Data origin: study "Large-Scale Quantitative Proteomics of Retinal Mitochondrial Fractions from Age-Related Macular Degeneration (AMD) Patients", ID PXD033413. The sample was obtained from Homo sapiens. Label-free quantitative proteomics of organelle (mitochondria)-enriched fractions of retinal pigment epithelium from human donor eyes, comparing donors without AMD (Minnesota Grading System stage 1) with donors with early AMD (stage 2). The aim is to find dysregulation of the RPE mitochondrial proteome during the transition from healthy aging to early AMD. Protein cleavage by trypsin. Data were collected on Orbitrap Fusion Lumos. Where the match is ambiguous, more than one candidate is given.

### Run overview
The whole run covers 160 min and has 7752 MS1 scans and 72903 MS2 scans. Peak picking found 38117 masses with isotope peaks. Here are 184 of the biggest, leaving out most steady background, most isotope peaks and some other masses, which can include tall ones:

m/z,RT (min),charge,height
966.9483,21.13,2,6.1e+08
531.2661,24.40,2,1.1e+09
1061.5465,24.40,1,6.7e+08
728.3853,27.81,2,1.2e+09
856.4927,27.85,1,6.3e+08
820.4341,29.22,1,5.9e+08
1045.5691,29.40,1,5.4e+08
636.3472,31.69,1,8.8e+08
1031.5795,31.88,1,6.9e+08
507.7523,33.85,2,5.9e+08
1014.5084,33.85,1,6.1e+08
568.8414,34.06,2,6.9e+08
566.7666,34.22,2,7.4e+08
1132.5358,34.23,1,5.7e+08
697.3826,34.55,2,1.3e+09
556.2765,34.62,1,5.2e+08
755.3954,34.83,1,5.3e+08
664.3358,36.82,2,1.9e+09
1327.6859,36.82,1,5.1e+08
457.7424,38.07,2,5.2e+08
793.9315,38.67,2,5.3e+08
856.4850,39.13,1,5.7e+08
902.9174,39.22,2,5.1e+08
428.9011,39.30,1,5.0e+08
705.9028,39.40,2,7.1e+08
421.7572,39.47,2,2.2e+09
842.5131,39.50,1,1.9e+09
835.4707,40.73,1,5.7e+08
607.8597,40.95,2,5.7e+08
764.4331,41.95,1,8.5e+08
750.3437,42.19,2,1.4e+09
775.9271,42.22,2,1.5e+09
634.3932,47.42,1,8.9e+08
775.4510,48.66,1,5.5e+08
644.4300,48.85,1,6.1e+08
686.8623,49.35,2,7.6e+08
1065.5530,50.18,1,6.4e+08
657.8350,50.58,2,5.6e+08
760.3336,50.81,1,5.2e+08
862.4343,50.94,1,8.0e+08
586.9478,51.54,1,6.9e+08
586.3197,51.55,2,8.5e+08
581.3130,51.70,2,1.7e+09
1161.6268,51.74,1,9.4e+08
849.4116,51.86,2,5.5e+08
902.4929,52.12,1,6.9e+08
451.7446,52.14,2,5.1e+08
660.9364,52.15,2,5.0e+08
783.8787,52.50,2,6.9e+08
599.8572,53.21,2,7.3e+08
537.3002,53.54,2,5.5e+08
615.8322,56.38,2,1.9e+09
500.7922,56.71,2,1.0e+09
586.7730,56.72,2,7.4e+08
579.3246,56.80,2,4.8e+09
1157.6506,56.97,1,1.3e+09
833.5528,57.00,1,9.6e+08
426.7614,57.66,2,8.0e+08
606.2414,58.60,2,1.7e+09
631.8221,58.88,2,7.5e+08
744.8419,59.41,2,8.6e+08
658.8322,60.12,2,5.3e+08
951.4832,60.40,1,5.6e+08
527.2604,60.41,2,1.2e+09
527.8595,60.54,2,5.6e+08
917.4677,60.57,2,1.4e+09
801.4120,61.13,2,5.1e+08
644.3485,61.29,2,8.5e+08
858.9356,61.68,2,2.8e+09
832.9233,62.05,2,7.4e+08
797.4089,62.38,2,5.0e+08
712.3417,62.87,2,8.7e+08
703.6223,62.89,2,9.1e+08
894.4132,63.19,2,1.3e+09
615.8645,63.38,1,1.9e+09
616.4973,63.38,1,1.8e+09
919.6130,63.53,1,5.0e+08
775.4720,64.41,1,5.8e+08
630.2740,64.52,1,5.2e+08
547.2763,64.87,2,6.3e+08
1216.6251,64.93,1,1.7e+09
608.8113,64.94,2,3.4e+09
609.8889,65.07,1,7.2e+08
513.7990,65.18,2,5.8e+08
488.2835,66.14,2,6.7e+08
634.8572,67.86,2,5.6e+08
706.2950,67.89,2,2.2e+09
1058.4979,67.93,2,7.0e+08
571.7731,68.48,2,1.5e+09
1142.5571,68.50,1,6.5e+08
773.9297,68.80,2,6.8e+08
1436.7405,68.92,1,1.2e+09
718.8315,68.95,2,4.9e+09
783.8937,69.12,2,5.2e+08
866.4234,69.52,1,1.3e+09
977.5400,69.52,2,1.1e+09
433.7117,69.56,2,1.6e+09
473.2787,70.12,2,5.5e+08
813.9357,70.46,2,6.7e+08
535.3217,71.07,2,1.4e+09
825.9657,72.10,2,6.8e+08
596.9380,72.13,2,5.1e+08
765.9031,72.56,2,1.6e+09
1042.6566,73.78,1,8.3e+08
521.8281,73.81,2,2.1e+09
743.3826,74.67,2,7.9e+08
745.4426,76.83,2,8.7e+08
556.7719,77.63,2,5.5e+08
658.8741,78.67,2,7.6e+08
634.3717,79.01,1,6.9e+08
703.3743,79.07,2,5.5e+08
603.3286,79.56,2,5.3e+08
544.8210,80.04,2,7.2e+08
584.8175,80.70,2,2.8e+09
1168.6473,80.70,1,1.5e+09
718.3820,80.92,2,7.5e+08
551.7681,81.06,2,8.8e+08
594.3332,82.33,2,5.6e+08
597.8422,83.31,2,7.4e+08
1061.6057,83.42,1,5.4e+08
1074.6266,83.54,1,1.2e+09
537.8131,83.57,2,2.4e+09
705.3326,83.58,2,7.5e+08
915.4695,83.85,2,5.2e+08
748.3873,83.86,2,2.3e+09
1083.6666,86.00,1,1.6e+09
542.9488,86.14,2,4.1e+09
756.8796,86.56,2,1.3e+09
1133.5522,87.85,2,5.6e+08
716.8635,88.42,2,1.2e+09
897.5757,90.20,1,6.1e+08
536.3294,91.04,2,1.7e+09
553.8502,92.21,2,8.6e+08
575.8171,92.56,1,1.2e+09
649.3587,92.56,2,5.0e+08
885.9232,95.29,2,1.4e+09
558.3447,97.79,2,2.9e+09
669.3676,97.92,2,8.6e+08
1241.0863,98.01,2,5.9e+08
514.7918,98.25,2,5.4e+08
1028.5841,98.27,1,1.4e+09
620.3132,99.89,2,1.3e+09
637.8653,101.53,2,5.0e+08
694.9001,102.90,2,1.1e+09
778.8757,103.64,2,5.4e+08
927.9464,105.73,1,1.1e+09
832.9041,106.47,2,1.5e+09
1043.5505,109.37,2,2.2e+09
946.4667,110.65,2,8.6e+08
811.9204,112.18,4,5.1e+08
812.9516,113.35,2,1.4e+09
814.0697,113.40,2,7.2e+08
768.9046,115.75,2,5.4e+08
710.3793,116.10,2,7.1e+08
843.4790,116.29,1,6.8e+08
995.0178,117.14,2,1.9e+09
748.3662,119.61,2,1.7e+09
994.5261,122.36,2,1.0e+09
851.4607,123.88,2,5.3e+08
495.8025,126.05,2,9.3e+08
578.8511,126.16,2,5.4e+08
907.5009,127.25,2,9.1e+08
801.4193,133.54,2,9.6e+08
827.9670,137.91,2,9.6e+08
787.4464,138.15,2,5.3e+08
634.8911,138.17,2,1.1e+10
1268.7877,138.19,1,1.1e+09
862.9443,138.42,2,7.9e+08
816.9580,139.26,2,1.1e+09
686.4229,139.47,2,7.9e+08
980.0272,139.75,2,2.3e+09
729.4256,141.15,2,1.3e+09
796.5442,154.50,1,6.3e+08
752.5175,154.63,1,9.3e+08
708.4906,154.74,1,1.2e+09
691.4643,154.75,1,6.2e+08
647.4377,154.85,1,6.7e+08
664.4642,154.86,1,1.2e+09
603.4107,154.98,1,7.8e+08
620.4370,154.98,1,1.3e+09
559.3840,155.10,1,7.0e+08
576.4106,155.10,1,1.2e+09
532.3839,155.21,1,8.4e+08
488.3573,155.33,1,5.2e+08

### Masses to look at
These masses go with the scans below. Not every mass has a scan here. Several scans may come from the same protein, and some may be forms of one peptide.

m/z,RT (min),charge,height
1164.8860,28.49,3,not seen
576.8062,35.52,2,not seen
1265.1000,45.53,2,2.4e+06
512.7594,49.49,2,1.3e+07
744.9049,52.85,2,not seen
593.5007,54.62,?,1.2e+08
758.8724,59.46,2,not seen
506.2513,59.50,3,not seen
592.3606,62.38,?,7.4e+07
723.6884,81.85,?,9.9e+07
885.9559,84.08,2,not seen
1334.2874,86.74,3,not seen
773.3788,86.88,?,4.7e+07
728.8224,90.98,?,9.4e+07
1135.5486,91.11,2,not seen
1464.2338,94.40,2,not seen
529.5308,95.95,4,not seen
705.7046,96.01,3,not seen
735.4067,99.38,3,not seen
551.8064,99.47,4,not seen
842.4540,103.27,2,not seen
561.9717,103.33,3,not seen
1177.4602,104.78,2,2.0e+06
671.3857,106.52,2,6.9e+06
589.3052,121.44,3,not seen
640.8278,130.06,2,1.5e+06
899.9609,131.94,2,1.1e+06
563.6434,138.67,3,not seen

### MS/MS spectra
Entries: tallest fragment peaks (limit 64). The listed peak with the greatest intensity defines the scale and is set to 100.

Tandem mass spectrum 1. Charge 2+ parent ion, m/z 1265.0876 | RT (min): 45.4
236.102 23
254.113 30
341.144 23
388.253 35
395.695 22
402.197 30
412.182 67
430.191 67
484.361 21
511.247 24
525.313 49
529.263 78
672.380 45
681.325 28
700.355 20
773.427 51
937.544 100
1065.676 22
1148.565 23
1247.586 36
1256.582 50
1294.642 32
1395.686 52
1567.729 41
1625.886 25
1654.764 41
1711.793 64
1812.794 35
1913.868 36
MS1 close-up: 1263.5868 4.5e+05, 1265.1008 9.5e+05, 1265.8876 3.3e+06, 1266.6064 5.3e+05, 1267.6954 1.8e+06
Fragment matches:
- 254.11: b_3-H2O
- 341.14: b_4-H2O
- 388.25: y_4
- 402.20: a_5
- 412.18: b_5-H2O
- 430.19: b_5
- 511.25: b_6-H2O
- 525.31: y_5
- 529.26: b_6
- 672.38: y_6
- 773.43: y_7
- 1148.57: y_10-NH3
- 1256.58: parent-NH3^2
- 1294.64: y_11
- 1395.69: y_12
- 1567.73: y_14
- 1654.76: y_15
- 1711.79: y_16
- 1913.87: y_18
Peptide: PSSSAVSTTGSGDTEQTYTFHGALK [high]

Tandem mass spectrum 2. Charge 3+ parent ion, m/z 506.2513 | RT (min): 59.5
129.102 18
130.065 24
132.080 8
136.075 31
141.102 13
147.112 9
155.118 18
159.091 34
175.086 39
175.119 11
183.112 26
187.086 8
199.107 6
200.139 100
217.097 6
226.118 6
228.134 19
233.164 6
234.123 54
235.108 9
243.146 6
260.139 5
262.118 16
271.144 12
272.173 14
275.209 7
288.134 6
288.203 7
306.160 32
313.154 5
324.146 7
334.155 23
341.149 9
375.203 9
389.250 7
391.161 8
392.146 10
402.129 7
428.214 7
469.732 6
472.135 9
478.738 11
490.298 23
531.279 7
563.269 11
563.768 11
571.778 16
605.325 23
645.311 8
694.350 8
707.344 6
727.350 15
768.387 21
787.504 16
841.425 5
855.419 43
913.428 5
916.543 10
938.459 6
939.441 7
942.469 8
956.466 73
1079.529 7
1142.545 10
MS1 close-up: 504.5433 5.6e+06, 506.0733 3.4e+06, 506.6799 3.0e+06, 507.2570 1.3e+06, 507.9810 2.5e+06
Fragment matches:
- 129.10: y_1-H2O
- 136.08: imm Y
- 147.11: y_1
- 159.09: imm W
- 200.14: a_2
- 228.13: b_2
- 243.15: NK internal
- 260.14: WT-CO internal
- 275.21: y_2
- 288.13: WT internal
- 306.16: FW-CO internal
- 334.16: FW internal
- 375.20: b_3
- 389.25: y_3
- 428.21: y_7^2
- 469.73: y_8-H2O^2
- 478.74: y_8^2
- 490.30: y_4
- 563.27: y_9-NH3^2
- 563.77: y_9-NH3^2 13C
- 571.78: y_9^2
- 605.33: y_5
- 645.31: y_10^2
- 768.39: y_6
- 855.42: y_7
- 938.46: y_8-H2O
- 939.44: y_8-NH3
- 956.47: y_8
- 1142.55: y_9
Peptide: NLFWTSYDTNKK [high]

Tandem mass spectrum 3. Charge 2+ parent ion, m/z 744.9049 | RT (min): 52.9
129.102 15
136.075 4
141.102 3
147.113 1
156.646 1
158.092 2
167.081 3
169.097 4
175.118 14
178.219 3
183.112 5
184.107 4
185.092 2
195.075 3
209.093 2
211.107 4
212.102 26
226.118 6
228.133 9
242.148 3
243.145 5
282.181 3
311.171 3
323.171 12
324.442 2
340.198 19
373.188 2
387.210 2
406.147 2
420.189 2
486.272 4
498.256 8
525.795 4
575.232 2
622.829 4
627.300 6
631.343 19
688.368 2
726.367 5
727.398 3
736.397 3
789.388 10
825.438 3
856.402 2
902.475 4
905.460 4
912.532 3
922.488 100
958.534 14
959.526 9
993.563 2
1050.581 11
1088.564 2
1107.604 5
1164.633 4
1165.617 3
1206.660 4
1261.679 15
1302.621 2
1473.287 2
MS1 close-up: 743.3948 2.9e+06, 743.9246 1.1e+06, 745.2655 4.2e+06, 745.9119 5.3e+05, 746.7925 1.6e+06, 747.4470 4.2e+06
Fragment matches:
- 158.09: y_1-NH3
- 175.12: y_1
- 184.11: NP-CO internal
- 211.11: b_2-NH3
- 212.10: NP internal
- 228.13: b_2
- 243.15: NK internal
- 340.20: PNK internal
- 498.26: y_3
- 525.80: y_8^2
- 622.83: y_10-NH3^2
- 627.30: y_4
- 631.34: y_10^2
- 688.37: y_11^2
- 726.37: y_5
- 736.40: parent-NH3^2
- 825.44: y_6
- 905.46: y_7-NH3
- 922.49: y_7
- 1050.58: y_8
- 1164.63: y_9
- 1261.68: y_10
Peptide: LNPNKPVVEWHR [high]

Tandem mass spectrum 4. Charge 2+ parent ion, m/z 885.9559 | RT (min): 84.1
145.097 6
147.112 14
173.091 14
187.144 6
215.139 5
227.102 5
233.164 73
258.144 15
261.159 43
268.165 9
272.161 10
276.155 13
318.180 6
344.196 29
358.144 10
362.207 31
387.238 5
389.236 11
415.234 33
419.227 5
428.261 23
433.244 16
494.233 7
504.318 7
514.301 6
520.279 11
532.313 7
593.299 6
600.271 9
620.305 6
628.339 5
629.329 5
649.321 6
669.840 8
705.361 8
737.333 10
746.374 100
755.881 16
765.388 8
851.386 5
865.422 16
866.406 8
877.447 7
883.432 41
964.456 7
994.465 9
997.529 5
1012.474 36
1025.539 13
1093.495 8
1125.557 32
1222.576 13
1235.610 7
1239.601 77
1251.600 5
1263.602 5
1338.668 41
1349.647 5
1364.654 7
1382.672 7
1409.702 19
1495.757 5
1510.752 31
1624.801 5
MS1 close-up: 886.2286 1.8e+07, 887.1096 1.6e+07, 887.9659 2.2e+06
Fragment matches:
- 145.10: TA-CO internal
- 147.11: y_1
- 173.09: TA internal
- 187.14: LT-CO internal
- 215.14: LT internal
- 227.10: PE internal
- 233.16: a_2
- 258.14: y_2-H2O
- 261.16: b_2
- 272.16: TAV internal
- 276.16: y_2
- 344.20: b_3-H2O
- 358.14: PEM internal
- 362.21: b_3
- 389.24: y_3
- 415.23: b_4-H2O
- 433.24: b_4
- 494.23: NLEH internal
- 504.32: a_5
- 514.30: b_5-H2O
- 520.28: y_4
- 532.31: b_5
- 600.27: PEMLE internal
- 620.31: y_10^2
- 628.34: b_6-H2O
- 629.33: b_6-NH3
- 649.32: y_5
- 669.84: y_11^2
- 705.36: y_12^2
- 746.37: y_6
- 755.88: y_13^2
- 865.42: y_7-H2O
- 866.41: y_7-NH3
- 877.45: parent-NH3^2
- 883.43: y_7
- 994.47: y_8-H2O
- 1012.47: y_8
- 1025.54: b_9
- 1125.56: y_9
- 1222.58: y_10-NH3
- 1239.60: y_10
- 1338.67: y_11
- 1364.65: b_12-H2O
- 1382.67: b_12
- 1409.70: y_12
- 1495.76: b_13
- 1510.75: y_13
- 1624.80: b_14
Peptide: FLTAVNLEHPEMLEK [high]

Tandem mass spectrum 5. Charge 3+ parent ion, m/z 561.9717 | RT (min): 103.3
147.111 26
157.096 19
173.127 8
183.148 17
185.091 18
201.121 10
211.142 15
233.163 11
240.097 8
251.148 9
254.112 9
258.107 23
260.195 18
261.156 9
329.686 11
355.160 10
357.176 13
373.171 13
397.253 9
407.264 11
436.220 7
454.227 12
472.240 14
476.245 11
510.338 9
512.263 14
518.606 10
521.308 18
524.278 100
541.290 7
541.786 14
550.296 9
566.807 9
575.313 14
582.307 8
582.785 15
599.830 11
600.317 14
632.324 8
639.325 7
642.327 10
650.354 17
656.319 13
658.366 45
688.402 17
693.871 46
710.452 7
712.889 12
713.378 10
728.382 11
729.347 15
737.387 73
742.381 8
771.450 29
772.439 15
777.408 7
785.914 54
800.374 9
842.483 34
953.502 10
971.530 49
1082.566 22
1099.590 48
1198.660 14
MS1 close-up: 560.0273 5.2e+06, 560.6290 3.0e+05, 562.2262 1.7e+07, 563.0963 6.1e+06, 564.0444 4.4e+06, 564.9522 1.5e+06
Fragment matches:
- 147.11: y_1
- 157.10: PS-CO internal
- 173.13: TV-CO internal
- 183.15: a_2
- 185.09: PS internal
- 201.12: TV internal
- 211.14: b_2
- 240.10: QE-H2O internal
- 251.15: LH internal
- 258.11: QE internal
- 260.20: y_2
- 261.16: y_4^2
- 329.69: y_5^2
- 357.18: VQE internal
- 373.17: PSST internal
- 407.26: y_3
- 472.24: PSSTV internal
- 512.26: LHNF internal
- 521.31: y_4
- 524.28: y_14^3
- 541.29: y_9-H2O^2
- 541.79: y_9-NH3^2
- 550.30: y_9^2
- 582.31: b_11^2
- 599.83: y_10^2
- 639.33: b_12^2
- 650.35: y_11^2
- 658.37: y_5
- 693.87: y_12^2
- 713.38: b_7
- 728.38: y_13-H2O^2
- 737.39: y_13^2
- 771.45: y_6
- 777.41: y_14-NH3^2
- 785.91: y_14^2
- 842.48: y_7
- 971.53: y_8
- 1082.57: y_9-NH3
- 1099.59: y_9
- 1198.66: y_10
Peptide: IPSSTVQEALHNFLK [high]

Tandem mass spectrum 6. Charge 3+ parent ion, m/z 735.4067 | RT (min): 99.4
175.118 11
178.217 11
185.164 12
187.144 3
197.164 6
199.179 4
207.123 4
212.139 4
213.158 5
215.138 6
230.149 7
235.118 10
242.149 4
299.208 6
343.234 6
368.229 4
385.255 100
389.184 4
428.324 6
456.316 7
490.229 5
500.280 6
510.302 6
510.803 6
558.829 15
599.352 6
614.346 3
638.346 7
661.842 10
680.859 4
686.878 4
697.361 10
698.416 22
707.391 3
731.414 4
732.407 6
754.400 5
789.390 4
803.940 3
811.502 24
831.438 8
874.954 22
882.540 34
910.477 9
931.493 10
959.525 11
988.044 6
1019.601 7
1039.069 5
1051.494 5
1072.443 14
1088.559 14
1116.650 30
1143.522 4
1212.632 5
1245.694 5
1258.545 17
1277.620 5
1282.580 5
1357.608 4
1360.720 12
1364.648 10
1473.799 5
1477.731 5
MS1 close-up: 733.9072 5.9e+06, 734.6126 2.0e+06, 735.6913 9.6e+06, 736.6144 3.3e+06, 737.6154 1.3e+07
Fragment matches:
- 175.12: y_1
- 185.16: IV-CO internal
- 187.14: TL-CO internal
- 207.12: PH-CO internal
- 212.14: b_2-H2O
- 213.16: IV internal
- 215.14: TL internal
- 230.15: b_2
- 235.12: PH internal
- 343.23: b_3
- 368.23: y_3-NH3
- 385.26: y_3
- 389.18: ISGM internal
- 428.32: a_4
- 456.32: b_4
- 500.28: y_4
- 510.30: y_9^2
- 510.80: y_9^2 13C
- 558.83: y_10^2
- 599.35: y_5
- 614.35: y_11-H2O^2
- 661.84: b_12^2
- 680.86: y_12^2
- 697.36: b_13^2
- 698.42: y_6
- 731.41: b_7
- 811.50: y_7
- 831.44: y_15^2
- 874.95: y_16^2
- 882.54: y_8
- 910.48: b_17^2
- 931.49: y_17^2
- 959.53: b_9
- 988.04: y_18^2
- 1019.60: y_9
- 1088.56: b_10
- 1116.65: y_10
- 1245.69: y_11
- 1360.72: y_12
- 1473.80: y_13
Peptide: KTLISGMIDEPHAIVVDPLR [high]

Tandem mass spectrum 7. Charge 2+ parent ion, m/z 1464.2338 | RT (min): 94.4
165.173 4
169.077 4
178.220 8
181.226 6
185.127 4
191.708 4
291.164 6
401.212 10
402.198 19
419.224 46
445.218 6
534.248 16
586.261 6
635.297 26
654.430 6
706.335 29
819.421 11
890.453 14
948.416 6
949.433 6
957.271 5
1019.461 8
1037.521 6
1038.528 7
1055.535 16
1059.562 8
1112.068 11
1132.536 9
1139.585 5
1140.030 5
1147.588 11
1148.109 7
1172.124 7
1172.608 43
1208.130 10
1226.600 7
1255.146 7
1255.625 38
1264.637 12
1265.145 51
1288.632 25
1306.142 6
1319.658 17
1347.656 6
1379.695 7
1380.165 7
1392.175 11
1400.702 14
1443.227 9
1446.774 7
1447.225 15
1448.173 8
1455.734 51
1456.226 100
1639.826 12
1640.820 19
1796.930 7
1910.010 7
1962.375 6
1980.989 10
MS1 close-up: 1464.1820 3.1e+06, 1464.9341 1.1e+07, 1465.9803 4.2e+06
Fragment matches:
- 185.13: AL internal
- 291.16: y_3
- 401.21: y_4-H2O
- 402.20: y_4-NH3
- 419.22: y_4
- 534.25: y_5
- 635.30: y_6
- 706.34: y_7
- 819.42: y_8
- 890.45: y_9
- 948.42: b_9
- 1019.46: b_10
- 1037.52: y_10
- 1038.53: y_10 13C
- 1132.54: b_11
- 1255.63: y_24-H2O^2
- 1264.64: y_24^2
- 1288.63: b_12
- 1347.66: b_26^2
- 1455.73: parent-NH3^2
- 1456.23: parent-NH3^2 13C
- 1639.83: y_16
- 1640.82: y_16 13C
Peptide: VANDNAPEHALRPGFLSTFALATDQGSK [high]

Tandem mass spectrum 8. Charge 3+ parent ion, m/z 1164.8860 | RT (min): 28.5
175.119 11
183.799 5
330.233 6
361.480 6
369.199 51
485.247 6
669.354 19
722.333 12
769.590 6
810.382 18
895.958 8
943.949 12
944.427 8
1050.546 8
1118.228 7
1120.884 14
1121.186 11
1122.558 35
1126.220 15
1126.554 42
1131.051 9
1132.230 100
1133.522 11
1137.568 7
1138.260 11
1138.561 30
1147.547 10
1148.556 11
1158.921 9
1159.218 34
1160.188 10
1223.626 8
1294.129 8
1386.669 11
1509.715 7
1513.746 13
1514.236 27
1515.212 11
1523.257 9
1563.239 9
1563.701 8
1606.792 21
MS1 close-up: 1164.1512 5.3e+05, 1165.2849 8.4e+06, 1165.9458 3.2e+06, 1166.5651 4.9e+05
Fragment matches:
- 175.12: y_1
- 369.20: y_3
- 722.33: b_5
- 810.38: y_8
- 943.95: b_18^2
- 1122.56: y_11
- 1131.05: y_24^2
- 1132.23: parent-H3PO4^3
- 1133.52: b_9
- 1159.22: parent-NH3^3
- 1223.63: y_12
- 1509.72: y_15
- 1513.75: b_15-H3PO4
- 1606.79: y_16
Peptide: RRS[Phospho]LEPAENVHGAGGGAFPASQTPSKPASADGHR [fairly high]

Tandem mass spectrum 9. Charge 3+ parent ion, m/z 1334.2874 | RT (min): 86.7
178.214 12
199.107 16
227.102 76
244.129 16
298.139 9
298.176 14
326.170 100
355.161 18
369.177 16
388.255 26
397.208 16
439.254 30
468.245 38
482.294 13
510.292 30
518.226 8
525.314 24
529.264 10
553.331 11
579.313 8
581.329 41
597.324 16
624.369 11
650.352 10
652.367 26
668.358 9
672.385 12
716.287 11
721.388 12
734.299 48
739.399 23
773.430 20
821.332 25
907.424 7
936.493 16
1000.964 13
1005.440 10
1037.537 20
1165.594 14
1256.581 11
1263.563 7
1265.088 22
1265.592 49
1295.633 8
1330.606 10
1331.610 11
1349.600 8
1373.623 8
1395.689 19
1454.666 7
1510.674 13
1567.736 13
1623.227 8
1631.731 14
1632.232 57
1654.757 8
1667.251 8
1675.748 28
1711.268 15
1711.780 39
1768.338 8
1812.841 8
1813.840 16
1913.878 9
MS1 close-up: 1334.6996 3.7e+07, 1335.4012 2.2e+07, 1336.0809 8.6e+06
Relative to scan 1, this peptide measures about 1471.68 Da heavier. The peaks in common include that scan's y_5, y_6, y_7, y_12, y_14, y_15, y_16 and y_18.
Fragment matches:
- 298.14: APE internal
- 326.17: PEV internal
- 355.16: PEQ internal
- 369.18: b_4
- 388.26: y_4
- 397.21: APEV internal
- 439.25: PEVL internal
- 468.25: b_5
- 510.29: PEVLA internal
- 518.23: PEQY internal
- 525.31: y_5
- 529.26: PSSSAV internal
- 553.33: a_6
- 581.33: b_6
- 597.32: PEVLAS internal
- 624.37: a_7
- 652.37: b_7
- 672.39: y_6
- 721.39: b_8-H2O
- 734.30: PEQYTD internal
- 739.40: b_8
- 773.43: y_7
- 936.49: y_8
- 1000.96: y_19^2
- 1037.54: y_9
- 1165.59: y_10
- 1256.58: y_25-NH3^2
- 1265.09: y_25^2
- 1265.59: y_25^2 13C
- 1395.69: y_12
- 1454.67: y_28^2
- 1567.74: y_14
- 1623.23: y_31-NH3^2
- 1631.73: y_31^2
- 1654.76: y_15
- 1711.78: y_16
- 1812.84: y_17
- 1813.84: y_17 13C
- 1913.88: y_18
Peptide: AAPEVLASPEQYTDPSSSAVSTTGSGDTEQTYTFHGALK [high]

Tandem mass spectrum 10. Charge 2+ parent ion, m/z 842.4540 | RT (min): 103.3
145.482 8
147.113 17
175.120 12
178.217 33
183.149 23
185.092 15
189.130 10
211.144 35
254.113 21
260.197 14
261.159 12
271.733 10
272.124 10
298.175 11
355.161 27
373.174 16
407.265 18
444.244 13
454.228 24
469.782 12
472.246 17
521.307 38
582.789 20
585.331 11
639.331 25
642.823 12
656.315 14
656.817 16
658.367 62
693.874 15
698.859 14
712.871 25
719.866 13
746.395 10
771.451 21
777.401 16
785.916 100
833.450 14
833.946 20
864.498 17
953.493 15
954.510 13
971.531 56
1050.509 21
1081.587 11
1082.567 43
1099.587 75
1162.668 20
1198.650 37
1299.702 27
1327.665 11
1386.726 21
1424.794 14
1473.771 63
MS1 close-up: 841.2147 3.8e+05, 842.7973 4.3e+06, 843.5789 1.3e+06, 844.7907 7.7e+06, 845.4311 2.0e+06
The same neutral mass as scan 5, in a different charge state and at about the same time. Recurring here: scan 5's y_4, y_5, y_6, y_8, y_9, y_10, y_12^2 and y_14^2.
Fragment matches:
- 147.11: y_1
- 183.15: a_2
- 185.09: PS internal
- 211.14: b_2
- 254.11: PSS-H2O internal
- 260.20: y_2
- 261.16: FL internal
- 272.12: PSS internal
- 298.18: b_3
- 373.17: PSST internal
- 407.27: y_3
- 521.31: y_4
- 639.33: b_12^2
- 658.37: y_5
- 693.87: y_12^2
- 771.45: y_6
- 777.40: y_14-NH3^2
- 785.92: y_14^2
- 833.45: parent-H2O^2
- 833.95: parent-NH3^2
- 954.51: y_8-NH3
- 971.53: y_8
- 1081.59: y_9-H2O
- 1082.57: y_9-NH3
- 1099.59: y_9
- 1198.65: y_10
- 1299.70: y_11
- 1386.73: y_12
- 1473.77: y_13
Peptide: IPSSTVQEALHNFLK [high]

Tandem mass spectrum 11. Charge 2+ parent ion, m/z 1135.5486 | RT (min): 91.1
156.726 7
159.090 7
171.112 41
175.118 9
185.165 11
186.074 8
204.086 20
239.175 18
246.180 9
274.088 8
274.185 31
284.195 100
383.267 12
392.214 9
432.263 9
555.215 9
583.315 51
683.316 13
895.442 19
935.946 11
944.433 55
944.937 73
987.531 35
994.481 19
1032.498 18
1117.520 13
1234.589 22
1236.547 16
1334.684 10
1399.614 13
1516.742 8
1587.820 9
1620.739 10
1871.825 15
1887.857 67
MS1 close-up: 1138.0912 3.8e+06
Fragment matches:
- 159.09: imm W
- 175.12: y_1
- 274.19: y_2
- 583.32: y_5
- 683.32: b_6
- 987.53: y_9
- 1516.74: y_14
Peptide: [Gln->pyro-Glu]-QLSWNAANATQDPGHLPPDVR [fairly high]

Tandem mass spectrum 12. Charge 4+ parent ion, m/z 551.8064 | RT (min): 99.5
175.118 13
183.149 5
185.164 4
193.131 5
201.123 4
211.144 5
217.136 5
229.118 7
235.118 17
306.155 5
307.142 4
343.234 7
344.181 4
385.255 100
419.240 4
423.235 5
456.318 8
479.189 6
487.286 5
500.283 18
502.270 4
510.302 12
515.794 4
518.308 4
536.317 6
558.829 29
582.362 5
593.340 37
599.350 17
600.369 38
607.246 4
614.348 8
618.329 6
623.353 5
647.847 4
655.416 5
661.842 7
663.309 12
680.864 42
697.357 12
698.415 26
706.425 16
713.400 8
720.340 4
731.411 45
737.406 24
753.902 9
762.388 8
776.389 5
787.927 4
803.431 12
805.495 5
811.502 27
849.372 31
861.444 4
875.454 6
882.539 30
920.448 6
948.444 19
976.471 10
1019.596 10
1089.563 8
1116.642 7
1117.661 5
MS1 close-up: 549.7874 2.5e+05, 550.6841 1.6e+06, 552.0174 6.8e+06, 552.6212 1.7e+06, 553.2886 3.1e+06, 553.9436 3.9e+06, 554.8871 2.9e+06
The same neutral mass as scan 6, in a different charge state and at about the same time. Recurring here: scan 6's y_6, y_7, y_8, y_9, y_9^2, y_10, y_10^2 and y_12^2.
Fragment matches:
- 175.12: y_1
- 183.15: PL-CO internal
- 193.13: y_3^2
- 201.12: IS internal
- 211.14: PL internal
- 229.12: ID internal
- 235.12: PH internal
- 306.16: PHA internal
- 343.23: b_3
- 385.26: y_3
- 419.24: PHAI internal
- 456.32: b_4
- 479.19: DEPH internal
- 500.28: y_4
- 510.30: y_9^2
- 518.31: PHAIV internal
- 558.83: y_10^2
- 582.36: b_6-H2O
- 599.35: y_5
- 600.37: b_6
- 614.35: y_11-H2O^2
- 623.35: y_11^2
- 661.84: b_12^2
- 680.86: y_12^2
- 697.36: b_13^2
- 698.42: y_6
- 713.40: b_7-H2O
- 731.41: b_7
- 737.41: y_13^2
- 753.90: b_14^2
- 803.43: b_15^2
- 811.50: y_7
- 882.54: y_8
- 1019.60: y_9
- 1116.64: y_10
Peptide: KTLISGMIDEPHAIVVDPLR [high]

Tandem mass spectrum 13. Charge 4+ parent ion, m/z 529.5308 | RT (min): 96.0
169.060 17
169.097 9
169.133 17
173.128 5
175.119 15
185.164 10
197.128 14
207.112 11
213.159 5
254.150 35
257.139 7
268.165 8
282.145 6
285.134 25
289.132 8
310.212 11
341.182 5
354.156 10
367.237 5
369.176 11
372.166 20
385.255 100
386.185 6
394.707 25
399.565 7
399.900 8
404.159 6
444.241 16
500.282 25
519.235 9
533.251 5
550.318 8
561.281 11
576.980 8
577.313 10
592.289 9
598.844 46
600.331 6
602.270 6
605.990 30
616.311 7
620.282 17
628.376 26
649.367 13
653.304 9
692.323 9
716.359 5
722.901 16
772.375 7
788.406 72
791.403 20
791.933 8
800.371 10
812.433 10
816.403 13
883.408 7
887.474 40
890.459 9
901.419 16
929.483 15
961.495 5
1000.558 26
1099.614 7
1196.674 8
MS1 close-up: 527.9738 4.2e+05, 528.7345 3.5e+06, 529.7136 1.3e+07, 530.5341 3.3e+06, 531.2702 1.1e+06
Fragment matches:
- 169.06: b_2-H2O
- 169.13: PV-CO internal
- 175.12: y_1
- 185.16: VL-CO internal
- 197.13: PV internal
- 213.16: VL internal
- 257.14: FH-CO internal
- 282.15: b_3-H2O
- 285.13: FH internal
- 289.13: C[Carbamidomethyl]K internal
- 310.21: PVL internal
- 341.18: KDP internal
- 354.16: SFH-H2O internal
- 369.18: b_4-H2O
- 372.17: SFH internal
- 385.26: y_3
- 386.19: HFT internal
- 394.71: y_6^2
- 399.57: y_10^3
- 399.90: y_10^3 13C
- 404.16: C[Carbamidomethyl]KD internal
- 444.24: y_7^2
- 500.28: y_4
- 519.24: SFHF internal
- 533.25: FHFT internal
- 550.32: y_9^2
- 576.98: y_14^3
- 577.31: y_14^3 13C
- 598.84: y_10^2
- 605.99: y_15^3
- 628.38: y_5
- 649.37: y_11^2
- 653.30: b_6-H2O
- 722.90: y_12^2
- 788.41: y_6
- 800.37: b_7-H2O
- 887.47: y_7
- 901.42: b_8-H2O
- 1000.56: y_8
- 1196.67: y_10
Peptide: EGISFHFTPVLVC[Carbamidomethyl]KDPIR [high]

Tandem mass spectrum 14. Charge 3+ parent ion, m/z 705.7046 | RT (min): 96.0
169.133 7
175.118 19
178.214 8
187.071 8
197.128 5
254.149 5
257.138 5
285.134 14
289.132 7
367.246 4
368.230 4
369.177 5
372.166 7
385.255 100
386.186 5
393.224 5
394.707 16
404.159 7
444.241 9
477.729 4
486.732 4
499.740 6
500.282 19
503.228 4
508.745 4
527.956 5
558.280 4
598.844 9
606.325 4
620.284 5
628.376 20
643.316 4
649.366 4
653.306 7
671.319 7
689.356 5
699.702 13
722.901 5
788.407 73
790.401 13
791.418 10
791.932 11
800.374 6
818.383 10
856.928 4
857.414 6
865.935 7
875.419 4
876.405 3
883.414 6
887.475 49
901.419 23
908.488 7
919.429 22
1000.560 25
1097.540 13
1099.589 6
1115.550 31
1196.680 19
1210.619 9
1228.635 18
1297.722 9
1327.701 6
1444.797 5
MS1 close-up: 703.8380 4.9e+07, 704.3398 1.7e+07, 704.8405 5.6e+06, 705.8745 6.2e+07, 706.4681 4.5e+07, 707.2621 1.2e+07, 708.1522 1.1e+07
The same neutral mass as scan 13, at another charge and at about the same time. The peaks in common include that scan's y_6^2, y_7, y_7^2, y_8, y_10, y_10^2, y_11^2 and y_12^2.
Fragment matches:
- 169.13: PV-CO internal
- 175.12: y_1
- 187.07: b_2
- 197.13: PV internal
- 257.14: FH-CO internal
- 285.13: FH internal
- 289.13: C[Carbamidomethyl]K internal
- 367.25: y_3-H2O
- 368.23: y_3-NH3
- 369.18: b_4-H2O
- 372.17: SFH internal
- 385.26: y_3
- 394.71: y_6^2
- 404.16: C[Carbamidomethyl]KD internal
- 444.24: y_7^2
- 499.74: b_9-H2O^2
- 500.28: y_4
- 503.23: VC[Carbamidomethyl]KD internal
- 508.75: b_9^2
- 558.28: b_10^2
- 598.84: y_10^2
- 628.38: y_5
- 643.32: a_6
- 649.37: y_11^2
- 653.31: b_6-H2O
- 671.32: b_6
- 699.70: parent-H2O^3
- 722.90: y_12^2
- 788.41: y_6
- 800.37: b_7-H2O
- 818.38: b_7
- 856.93: b_15-H2O^2
- 857.41: b_15-NH3^2
- 865.94: b_15^2
- 887.48: y_7
- 901.42: b_8-H2O
- 908.49: y_15^2
- 919.43: b_8
- 1000.56: y_8
- 1097.54: b_10-H2O
- 1115.55: b_10
- 1196.68: y_10
- 1210.62: b_11-H2O
- 1228.64: b_11
- 1297.72: y_11
- 1327.70: b_12
- 1444.80: y_12
Peptide: EGISFHFTPVLVC[Carbamidomethyl]KDPIR [high]

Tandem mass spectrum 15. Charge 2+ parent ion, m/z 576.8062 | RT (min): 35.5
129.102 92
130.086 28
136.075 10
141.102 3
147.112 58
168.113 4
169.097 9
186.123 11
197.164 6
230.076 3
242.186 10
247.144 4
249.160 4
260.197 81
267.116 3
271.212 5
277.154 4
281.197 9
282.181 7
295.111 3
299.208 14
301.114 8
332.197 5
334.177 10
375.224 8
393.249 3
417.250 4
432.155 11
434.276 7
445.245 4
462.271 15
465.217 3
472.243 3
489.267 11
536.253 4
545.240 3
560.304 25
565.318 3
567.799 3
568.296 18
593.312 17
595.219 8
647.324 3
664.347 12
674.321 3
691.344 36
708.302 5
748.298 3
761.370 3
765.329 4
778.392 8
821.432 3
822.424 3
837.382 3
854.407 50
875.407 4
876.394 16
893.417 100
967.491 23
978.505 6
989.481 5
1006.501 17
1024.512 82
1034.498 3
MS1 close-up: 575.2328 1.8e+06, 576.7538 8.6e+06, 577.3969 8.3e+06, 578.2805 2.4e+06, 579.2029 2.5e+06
Fragment matches:
- 129.10: y_1-H2O
- 130.09: y_1-NH3
- 136.08: imm Y
- 147.11: y_1
- 168.11: b_2-H2O
- 169.10: b_2-NH3
- 186.12: b_2
- 230.08: ND internal
- 242.19: y_2-H2O
- 249.16: LY-CO internal
- 260.20: y_2
- 267.12: YM-CO internal
- 271.21: a_3
- 277.15: LY internal
- 281.20: b_3-H2O
- 282.18: b_3-NH3
- 295.11: YM internal
- 299.21: b_3
- 301.11: AND internal
- 334.18: GLY internal
- 375.22: y_3
- 432.16: MAND internal
- 434.28: a_4
- 445.25: b_4-NH3
- 462.27: b_4
- 465.22: GLYM internal
- 472.24: y_4-NH3
- 489.27: y_4
- 560.30: y_5
- 565.32: a_5
- 567.80: parent-H2O^2
- 568.30: parent-NH3^2
- 593.31: b_5
- 647.32: b_6-NH3
- 664.35: b_6
- 674.32: y_6-NH3
- 691.34: y_6
- 761.37: b_7-NH3
- 778.39: b_7
- 837.38: y_7-NH3
- 854.41: y_7
- 875.41: b_8-H2O
- 876.39: b_8-NH3
- 893.42: b_8
- 967.49: y_8
- 978.51: a_9
- 989.48: b_9-NH3
- 1006.50: b_9
- 1024.51: y_9
Peptide: KGLYMANDLK [high]

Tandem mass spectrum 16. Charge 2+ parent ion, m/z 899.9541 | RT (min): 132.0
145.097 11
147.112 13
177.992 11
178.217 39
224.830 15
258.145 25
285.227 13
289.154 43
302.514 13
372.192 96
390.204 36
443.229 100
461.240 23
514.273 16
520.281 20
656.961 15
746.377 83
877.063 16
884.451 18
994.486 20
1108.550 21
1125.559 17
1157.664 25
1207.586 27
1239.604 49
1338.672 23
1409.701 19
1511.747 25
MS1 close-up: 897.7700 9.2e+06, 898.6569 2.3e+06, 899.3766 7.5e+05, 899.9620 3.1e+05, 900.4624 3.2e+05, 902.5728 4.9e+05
Relative to scan 4, this peptide measures about 28.00 Da heavier. Shared peaks include that scan's y_1, y_4, y_6, y_9, y_10, y_11 and y_12. Moved by the same mass: scan 4's b_2 to 289.15, b_3 to 390.20, b_4 to 461.24.
Fragment matches:
- 147.11: y_1
- 258.15: y_2-H2O
- 289.15: b_2
- 372.19: b_3-H2O
- 390.20: b_3
- 443.23: b_4-H2O
- 461.24: b_4
- 520.28: y_4
- 746.38: y_6
- 1125.56: y_9
- 1239.60: y_10
- 1338.67: y_11
- 1409.70: y_12
Peptide: [Formyl]-FLTAVNLEHPEMLEK [fairly high]

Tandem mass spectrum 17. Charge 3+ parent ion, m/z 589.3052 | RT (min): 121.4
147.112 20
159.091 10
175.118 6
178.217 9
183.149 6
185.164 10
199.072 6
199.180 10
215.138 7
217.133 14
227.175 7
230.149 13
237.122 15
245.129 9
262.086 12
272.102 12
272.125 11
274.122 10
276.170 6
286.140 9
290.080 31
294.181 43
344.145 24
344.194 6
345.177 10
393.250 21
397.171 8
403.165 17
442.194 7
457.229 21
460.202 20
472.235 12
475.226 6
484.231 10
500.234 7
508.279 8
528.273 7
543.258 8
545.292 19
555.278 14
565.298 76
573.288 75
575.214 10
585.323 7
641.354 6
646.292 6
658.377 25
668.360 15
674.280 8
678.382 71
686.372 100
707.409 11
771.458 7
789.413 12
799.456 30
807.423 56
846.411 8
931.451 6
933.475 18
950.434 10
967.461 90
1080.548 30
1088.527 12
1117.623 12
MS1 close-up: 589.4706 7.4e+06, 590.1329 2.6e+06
Fragment matches:
- 147.11: y_1
- 199.18: II-CO internal
- 227.18: II internal
- 230.15: b_2
- 262.09: C[Carbamidomethyl]E-CO internal
- 272.13: GDV internal
- 274.12: IC[Carbamidomethyl] internal
- 276.17: y_2-H2O
- 286.14: IGD internal
- 290.08: C[Carbamidomethyl]E internal
- 294.18: y_2
- 344.15: DDI internal
- 345.18: b_3
- 393.25: y_3
- 403.17: IC[Carbamidomethyl]E internal
- 442.19: b_4-H2O
- 457.23: DDII internal
- 460.20: b_4
- 475.23: y_8-H2O^2
- 484.23: y_8^2
- 508.28: y_4
- 545.29: a_5
- 555.28: b_5-H2O
- 565.30: y_5
- 573.29: b_5
- 658.38: a_6
- 668.36: b_6-H2O
- 678.38: y_6
- 686.37: b_6
- 771.46: a_7
- 789.41: y_7-H2O
- 799.46: b_7
- 807.42: y_7
- 950.43: y_8-NH3
- 967.46: y_8
- 1080.55: y_9
- 1088.53: b_9
Peptide: TKDDIIIC[Carbamidomethyl]EIGDVFK [high]

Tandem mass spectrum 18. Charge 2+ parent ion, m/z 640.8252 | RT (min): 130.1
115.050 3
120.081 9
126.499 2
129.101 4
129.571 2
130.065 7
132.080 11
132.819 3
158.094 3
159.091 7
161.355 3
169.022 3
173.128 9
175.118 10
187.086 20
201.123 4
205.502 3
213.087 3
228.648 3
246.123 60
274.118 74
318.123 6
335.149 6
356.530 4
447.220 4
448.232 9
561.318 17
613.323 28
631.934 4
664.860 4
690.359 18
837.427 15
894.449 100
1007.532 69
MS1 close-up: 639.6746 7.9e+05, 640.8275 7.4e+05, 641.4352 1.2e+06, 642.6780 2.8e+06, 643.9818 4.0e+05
Fragment matches:
- 120.08: imm F
- 158.09: y_1-NH3
- 159.09: imm W
- 175.12: y_1
- 246.12: a_2
- 274.12: b_2
- 318.12: y_2-NH3
- 335.15: y_2
- 447.22: LGFE internal
- 448.23: y_3
- 561.32: y_4
- 690.36: y_5
- 837.43: y_6
- 894.45: y_7
- 1007.53: y_8
Peptide: SWLGFEILC[Carbamidomethyl]R [high]

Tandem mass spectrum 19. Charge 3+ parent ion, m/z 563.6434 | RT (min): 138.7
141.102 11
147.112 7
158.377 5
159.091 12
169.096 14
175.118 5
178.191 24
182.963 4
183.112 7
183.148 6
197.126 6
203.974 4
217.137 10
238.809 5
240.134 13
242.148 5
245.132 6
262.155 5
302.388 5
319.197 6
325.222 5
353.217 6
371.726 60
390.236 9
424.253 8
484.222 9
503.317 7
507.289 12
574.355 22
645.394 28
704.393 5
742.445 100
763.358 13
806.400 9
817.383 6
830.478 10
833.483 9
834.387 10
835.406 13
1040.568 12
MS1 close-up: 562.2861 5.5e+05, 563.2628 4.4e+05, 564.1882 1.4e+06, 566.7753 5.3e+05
Fragment matches:
- 141.10: PA-CO internal
- 147.11: y_1
- 159.09: imm W
- 169.10: PA internal
- 217.14: a_2
- 240.13: PAA internal
- 242.15: GAI internal
- 245.13: b_2
- 319.20: y_3
- 353.22: AIPA internal
- 371.73: y_8^2
- 390.24: y_4
- 424.25: PAAIA internal
- 503.32: y_5
- 574.36: y_6
- 645.39: y_7
- 742.45: y_8
- 763.36: b_6
- 806.40: a_7
- 834.39: b_7
Peptide: MLWFQGAIPAAIATAK [high]

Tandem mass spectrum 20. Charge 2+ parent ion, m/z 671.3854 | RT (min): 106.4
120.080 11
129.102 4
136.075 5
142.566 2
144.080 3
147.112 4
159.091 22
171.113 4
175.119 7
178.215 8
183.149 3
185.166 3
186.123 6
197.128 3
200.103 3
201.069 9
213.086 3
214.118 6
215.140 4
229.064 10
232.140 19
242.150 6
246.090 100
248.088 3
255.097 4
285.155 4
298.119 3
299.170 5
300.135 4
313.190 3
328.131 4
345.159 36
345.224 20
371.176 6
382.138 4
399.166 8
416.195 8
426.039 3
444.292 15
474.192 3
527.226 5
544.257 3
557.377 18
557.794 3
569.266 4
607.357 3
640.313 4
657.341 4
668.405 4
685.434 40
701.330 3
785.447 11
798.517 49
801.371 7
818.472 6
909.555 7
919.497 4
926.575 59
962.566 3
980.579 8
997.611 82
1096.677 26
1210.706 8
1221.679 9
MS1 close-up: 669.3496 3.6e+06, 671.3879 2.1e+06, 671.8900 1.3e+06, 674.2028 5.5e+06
Fragment matches:
- 171.11: VA internal
- 175.12: y_1
- 186.12: NV-CO internal
- 200.10: AQ internal
- 214.12: NV internal
- 229.06: b_2-NH3
- 232.14: y_2
- 242.15: QL internal
- 246.09: b_2
- 285.16: NVA internal
- 299.17: VAQ internal
- 328.13: b_3-NH3
- 345.16: b_3
- 345.22: y_3
- 399.17: b_4-NH3
- 416.20: b_4
- 444.29: y_4
- 527.23: b_5-NH3
- 544.26: b_5
- 557.38: y_5
- 640.31: b_6-NH3
- 657.34: b_6
- 668.41: y_6-NH3
- 685.43: y_6
- 798.52: y_7
- 909.56: y_8-NH3
- 926.58: y_8
- 980.58: y_9-NH3
- 997.61: y_9
- 1096.68: y_10
Peptide: MNVAQLQLVLGR [high]

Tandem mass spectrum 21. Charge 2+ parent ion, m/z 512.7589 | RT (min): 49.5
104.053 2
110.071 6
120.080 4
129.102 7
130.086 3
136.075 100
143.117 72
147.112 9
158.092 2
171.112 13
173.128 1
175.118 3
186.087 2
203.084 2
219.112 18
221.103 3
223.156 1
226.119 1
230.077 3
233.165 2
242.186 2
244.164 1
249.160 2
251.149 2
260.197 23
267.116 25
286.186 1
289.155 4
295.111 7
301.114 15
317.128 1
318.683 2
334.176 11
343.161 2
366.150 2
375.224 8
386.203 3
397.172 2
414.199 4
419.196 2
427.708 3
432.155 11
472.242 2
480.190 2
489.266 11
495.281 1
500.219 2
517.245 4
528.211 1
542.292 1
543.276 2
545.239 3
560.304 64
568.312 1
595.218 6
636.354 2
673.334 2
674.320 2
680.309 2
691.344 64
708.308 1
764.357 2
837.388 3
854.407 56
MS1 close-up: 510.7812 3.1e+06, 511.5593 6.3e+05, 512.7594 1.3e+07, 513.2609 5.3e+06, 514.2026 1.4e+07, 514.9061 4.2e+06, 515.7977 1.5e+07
Relative to scan 15, the neutral mass is about 128.09 Da lighter. Shared peaks include scan 15's y_1, y_2, y_3, y_4, y_5, y_6 and y_7. Moved by the same mass: scan 15's b_3 to 171.11 (b_2 here), b_4 to 334.18 (b_3 here).
Fragment matches:
- 104.05: imm M
- 129.10: y_1-H2O
- 130.09: y_1-NH3
- 136.08: imm Y
- 143.12: a_2
- 147.11: y_1
- 158.09: AN-CO internal
- 171.11: b_2
- 186.09: AN internal
- 203.08: MA internal
- 230.08: ND internal
- 242.19: y_2-H2O
- 260.20: y_2
- 267.12: YM-CO internal
- 295.11: YM internal
- 301.11: AND internal
- 317.13: MAN internal
- 334.18: b_3
- 343.16: NDL internal
- 366.15: YMA internal
- 375.22: y_3
- 414.20: ANDL internal
- 419.20: y_7-NH3^2
- 427.71: y_7^2
- 432.16: MAND internal
- 472.24: y_4-NH3
- 480.19: YMAN internal
- 489.27: y_4
- 542.29: y_5-H2O
- 543.28: y_5-NH3
- 560.30: y_5
- 673.33: y_6-H2O
- 674.32: y_6-NH3
- 691.34: y_6
- 837.39: y_7-NH3
- 854.41: y_7
Peptide: GLYMANDLK [high]

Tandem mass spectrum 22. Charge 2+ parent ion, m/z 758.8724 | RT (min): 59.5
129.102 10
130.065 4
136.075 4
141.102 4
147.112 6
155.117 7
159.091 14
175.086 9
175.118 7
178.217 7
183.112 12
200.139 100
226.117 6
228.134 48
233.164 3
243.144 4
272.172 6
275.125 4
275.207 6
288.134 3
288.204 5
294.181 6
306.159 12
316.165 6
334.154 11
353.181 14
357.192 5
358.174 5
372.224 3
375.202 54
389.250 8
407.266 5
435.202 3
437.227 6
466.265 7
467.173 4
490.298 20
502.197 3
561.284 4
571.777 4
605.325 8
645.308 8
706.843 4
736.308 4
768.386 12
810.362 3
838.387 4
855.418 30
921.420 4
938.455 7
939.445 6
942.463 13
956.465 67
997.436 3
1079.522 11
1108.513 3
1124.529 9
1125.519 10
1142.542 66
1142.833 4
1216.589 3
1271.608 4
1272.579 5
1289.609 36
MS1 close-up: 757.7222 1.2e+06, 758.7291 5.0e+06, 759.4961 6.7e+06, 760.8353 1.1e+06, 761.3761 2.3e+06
The same neutral mass as scan 2, in a different charge state and at about the same time. The peaks in common include that scan's y_4, y_5, y_6, y_7, y_8, y_9, y_9^2 and y_10^2.
Fragment matches:
- 129.10: y_1-H2O
- 136.08: imm Y
- 147.11: y_1
- 159.09: imm W
- 200.14: a_2
- 228.13: b_2
- 243.14: NK internal
- 275.21: y_2
- 288.13: WT internal
- 306.16: FW-CO internal
- 334.15: FW internal
- 357.19: b_3-H2O
- 358.17: b_3-NH3
- 372.22: y_3-NH3
- 375.20: b_3
- 389.25: y_3
- 435.20: FWT internal
- 467.17: TSYD internal
- 490.30: y_4
- 561.28: b_4
- 571.78: y_9^2
- 605.33: y_5
- 645.31: y_10^2
- 768.39: y_6
- 838.39: y_7-NH3
- 855.42: y_7
- 938.46: y_8-H2O
- 939.45: y_8-NH3
- 956.47: y_8
- 1124.53: y_9-H2O
- 1125.52: y_9-NH3
- 1142.54: y_9
- 1271.61: y_10-H2O
- 1272.58: y_10-NH3
- 1289.61: y_10
Peptide: NLFWTSYDTNKK [high]

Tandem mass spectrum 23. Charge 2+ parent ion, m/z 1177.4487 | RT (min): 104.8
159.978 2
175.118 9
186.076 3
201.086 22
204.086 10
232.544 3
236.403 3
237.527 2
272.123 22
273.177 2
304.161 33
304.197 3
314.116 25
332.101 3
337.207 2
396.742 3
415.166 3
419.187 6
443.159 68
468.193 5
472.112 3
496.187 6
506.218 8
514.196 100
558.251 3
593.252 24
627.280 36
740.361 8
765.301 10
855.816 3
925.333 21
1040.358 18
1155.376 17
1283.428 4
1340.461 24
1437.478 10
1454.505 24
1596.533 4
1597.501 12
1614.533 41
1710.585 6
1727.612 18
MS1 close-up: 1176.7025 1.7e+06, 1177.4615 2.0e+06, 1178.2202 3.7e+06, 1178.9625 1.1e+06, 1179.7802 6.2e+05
Fragment matches:
- 175.12: y_1
- 201.09: AE internal
- 272.12: AEA internal
- 304.16: y_2
- 314.12: b_3
- 332.10: C[Carbamidomethyl]NG internal
- 415.17: a_4
- 419.19: y_3
- 443.16: b_4
- 496.19: b_5-H2O
- 506.22: y_4
- 514.20: b_5
- 593.25: y_5
- 627.28: b_6
- 740.36: b_7
- 765.30: y_7
- 925.33: y_8
- 1040.36: y_9
- 1155.38: y_10
- 1283.43: y_11
- 1340.46: y_12
- 1437.48: y_13-NH3
- 1454.51: y_13
- 1596.53: y_14-H2O
- 1597.50: y_14-NH3
- 1614.53: y_14
- 1710.59: y_15-NH3
- 1727.61: y_15
Peptide: C[Pyro-carbamidomethyl]VAEALLC[Carbamidomethyl]NGQDDC[Carbamidomethyl]GDSSDER [medium]

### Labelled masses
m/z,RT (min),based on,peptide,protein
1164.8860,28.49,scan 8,RRS[Phospho]LEPAENVHGAGGGAFPASQTPSKPASADGHR,SRC
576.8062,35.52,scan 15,KGLYMANDLK,GSTK1
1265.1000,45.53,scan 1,PSSSAVSTTGSGDTEQTYTFHGALK,TMEM72
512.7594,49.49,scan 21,GLYMANDLK,GSTK1
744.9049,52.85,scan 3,LNPNKPVVEWHR,ADPGK
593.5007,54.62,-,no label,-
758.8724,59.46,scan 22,NLFWTSYDTNKK,LRP1
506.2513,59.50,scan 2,NLFWTSYDTNKK,LRP1
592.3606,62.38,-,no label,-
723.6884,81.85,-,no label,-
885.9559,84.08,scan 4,FLTAVNLEHPEMLEK,GSTK1
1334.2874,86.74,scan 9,AAPEVLASPEQYTDPSSSAVSTTGSGDTEQTYTFHGALK,TMEM72
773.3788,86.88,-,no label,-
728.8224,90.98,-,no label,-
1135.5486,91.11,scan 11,[Gln->pyro-Glu]-QLSWNAANATQDPGHLPPDVR,GPSM1
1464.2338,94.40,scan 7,VANDNAPEHALRPGFLSTFALATDQGSK,LAMTOR3
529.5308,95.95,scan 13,EGISFHFTPVLVC[Carbamidomethyl]KDPIR,ADPGK
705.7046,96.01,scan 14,EGISFHFTPVLVC[Carbamidomethyl]KDPIR,ADPGK
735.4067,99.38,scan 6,KTLISGMIDEPHAIVVDPLR,LRP1
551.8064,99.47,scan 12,KTLISGMIDEPHAIVVDPLR,LRP1
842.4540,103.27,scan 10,IPSSTVQEALHNFLK,RMDN2
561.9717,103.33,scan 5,IPSSTVQEALHNFLK,RMDN2
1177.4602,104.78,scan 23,C[Pyro-carbamidomethyl]VAEALLC[Carbamidomethyl]NGQDDC[Carbamidomethyl]GDSSDER (uncertain),"LRP1, if the peptide is right"
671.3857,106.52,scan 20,MNVAQLQLVLGR,GPSM1
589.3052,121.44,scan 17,TKDDIIIC[Carbamidomethyl]EIGDVFK,SAMM50
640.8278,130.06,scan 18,SWLGFEILC[Carbamidomethyl]R,GSTK1
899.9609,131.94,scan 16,[Formyl]-FLTAVNLEHPEMLEK,GSTK1
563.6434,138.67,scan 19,MLWFQGAIPAAIATAK,UBXN4

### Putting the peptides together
- Scans 1 and 9: 2 peptides of Transmembrane protein 72 (TMEM72, A0PK05). These scans cover residues 138-176 of its 275 residues.
- Scans 2, 6, 12 and 22: 2 peptides of Prolow-density lipoprotein receptor-related protein 1 (LRP1, Q07954). These scans cover residues 1671-1682 and 3993-4012 of its 4544 residues. Scan 23 may belong here too.
- Scans 3, 13 and 14: 2 peptides of ADP-dependent glucokinase (ADPGK, Q9BRR6). These scans cover residues 446-475 of its 497 residues.
- Scans 4, 15, 16, 18 and 21: 4 peptides of Glutathione S-transferase kappa 1 (GSTK1, Q9Y2Q3). These scans cover residues 19-28, 62-71 and 102-116 of its 226 residues.
- Scans 11 and 20: 2 peptides of G-protein-signaling modulator 1 (GPSM1, Q86YR5). These scans cover residues 162-182 and 373-384 of its 675 residues.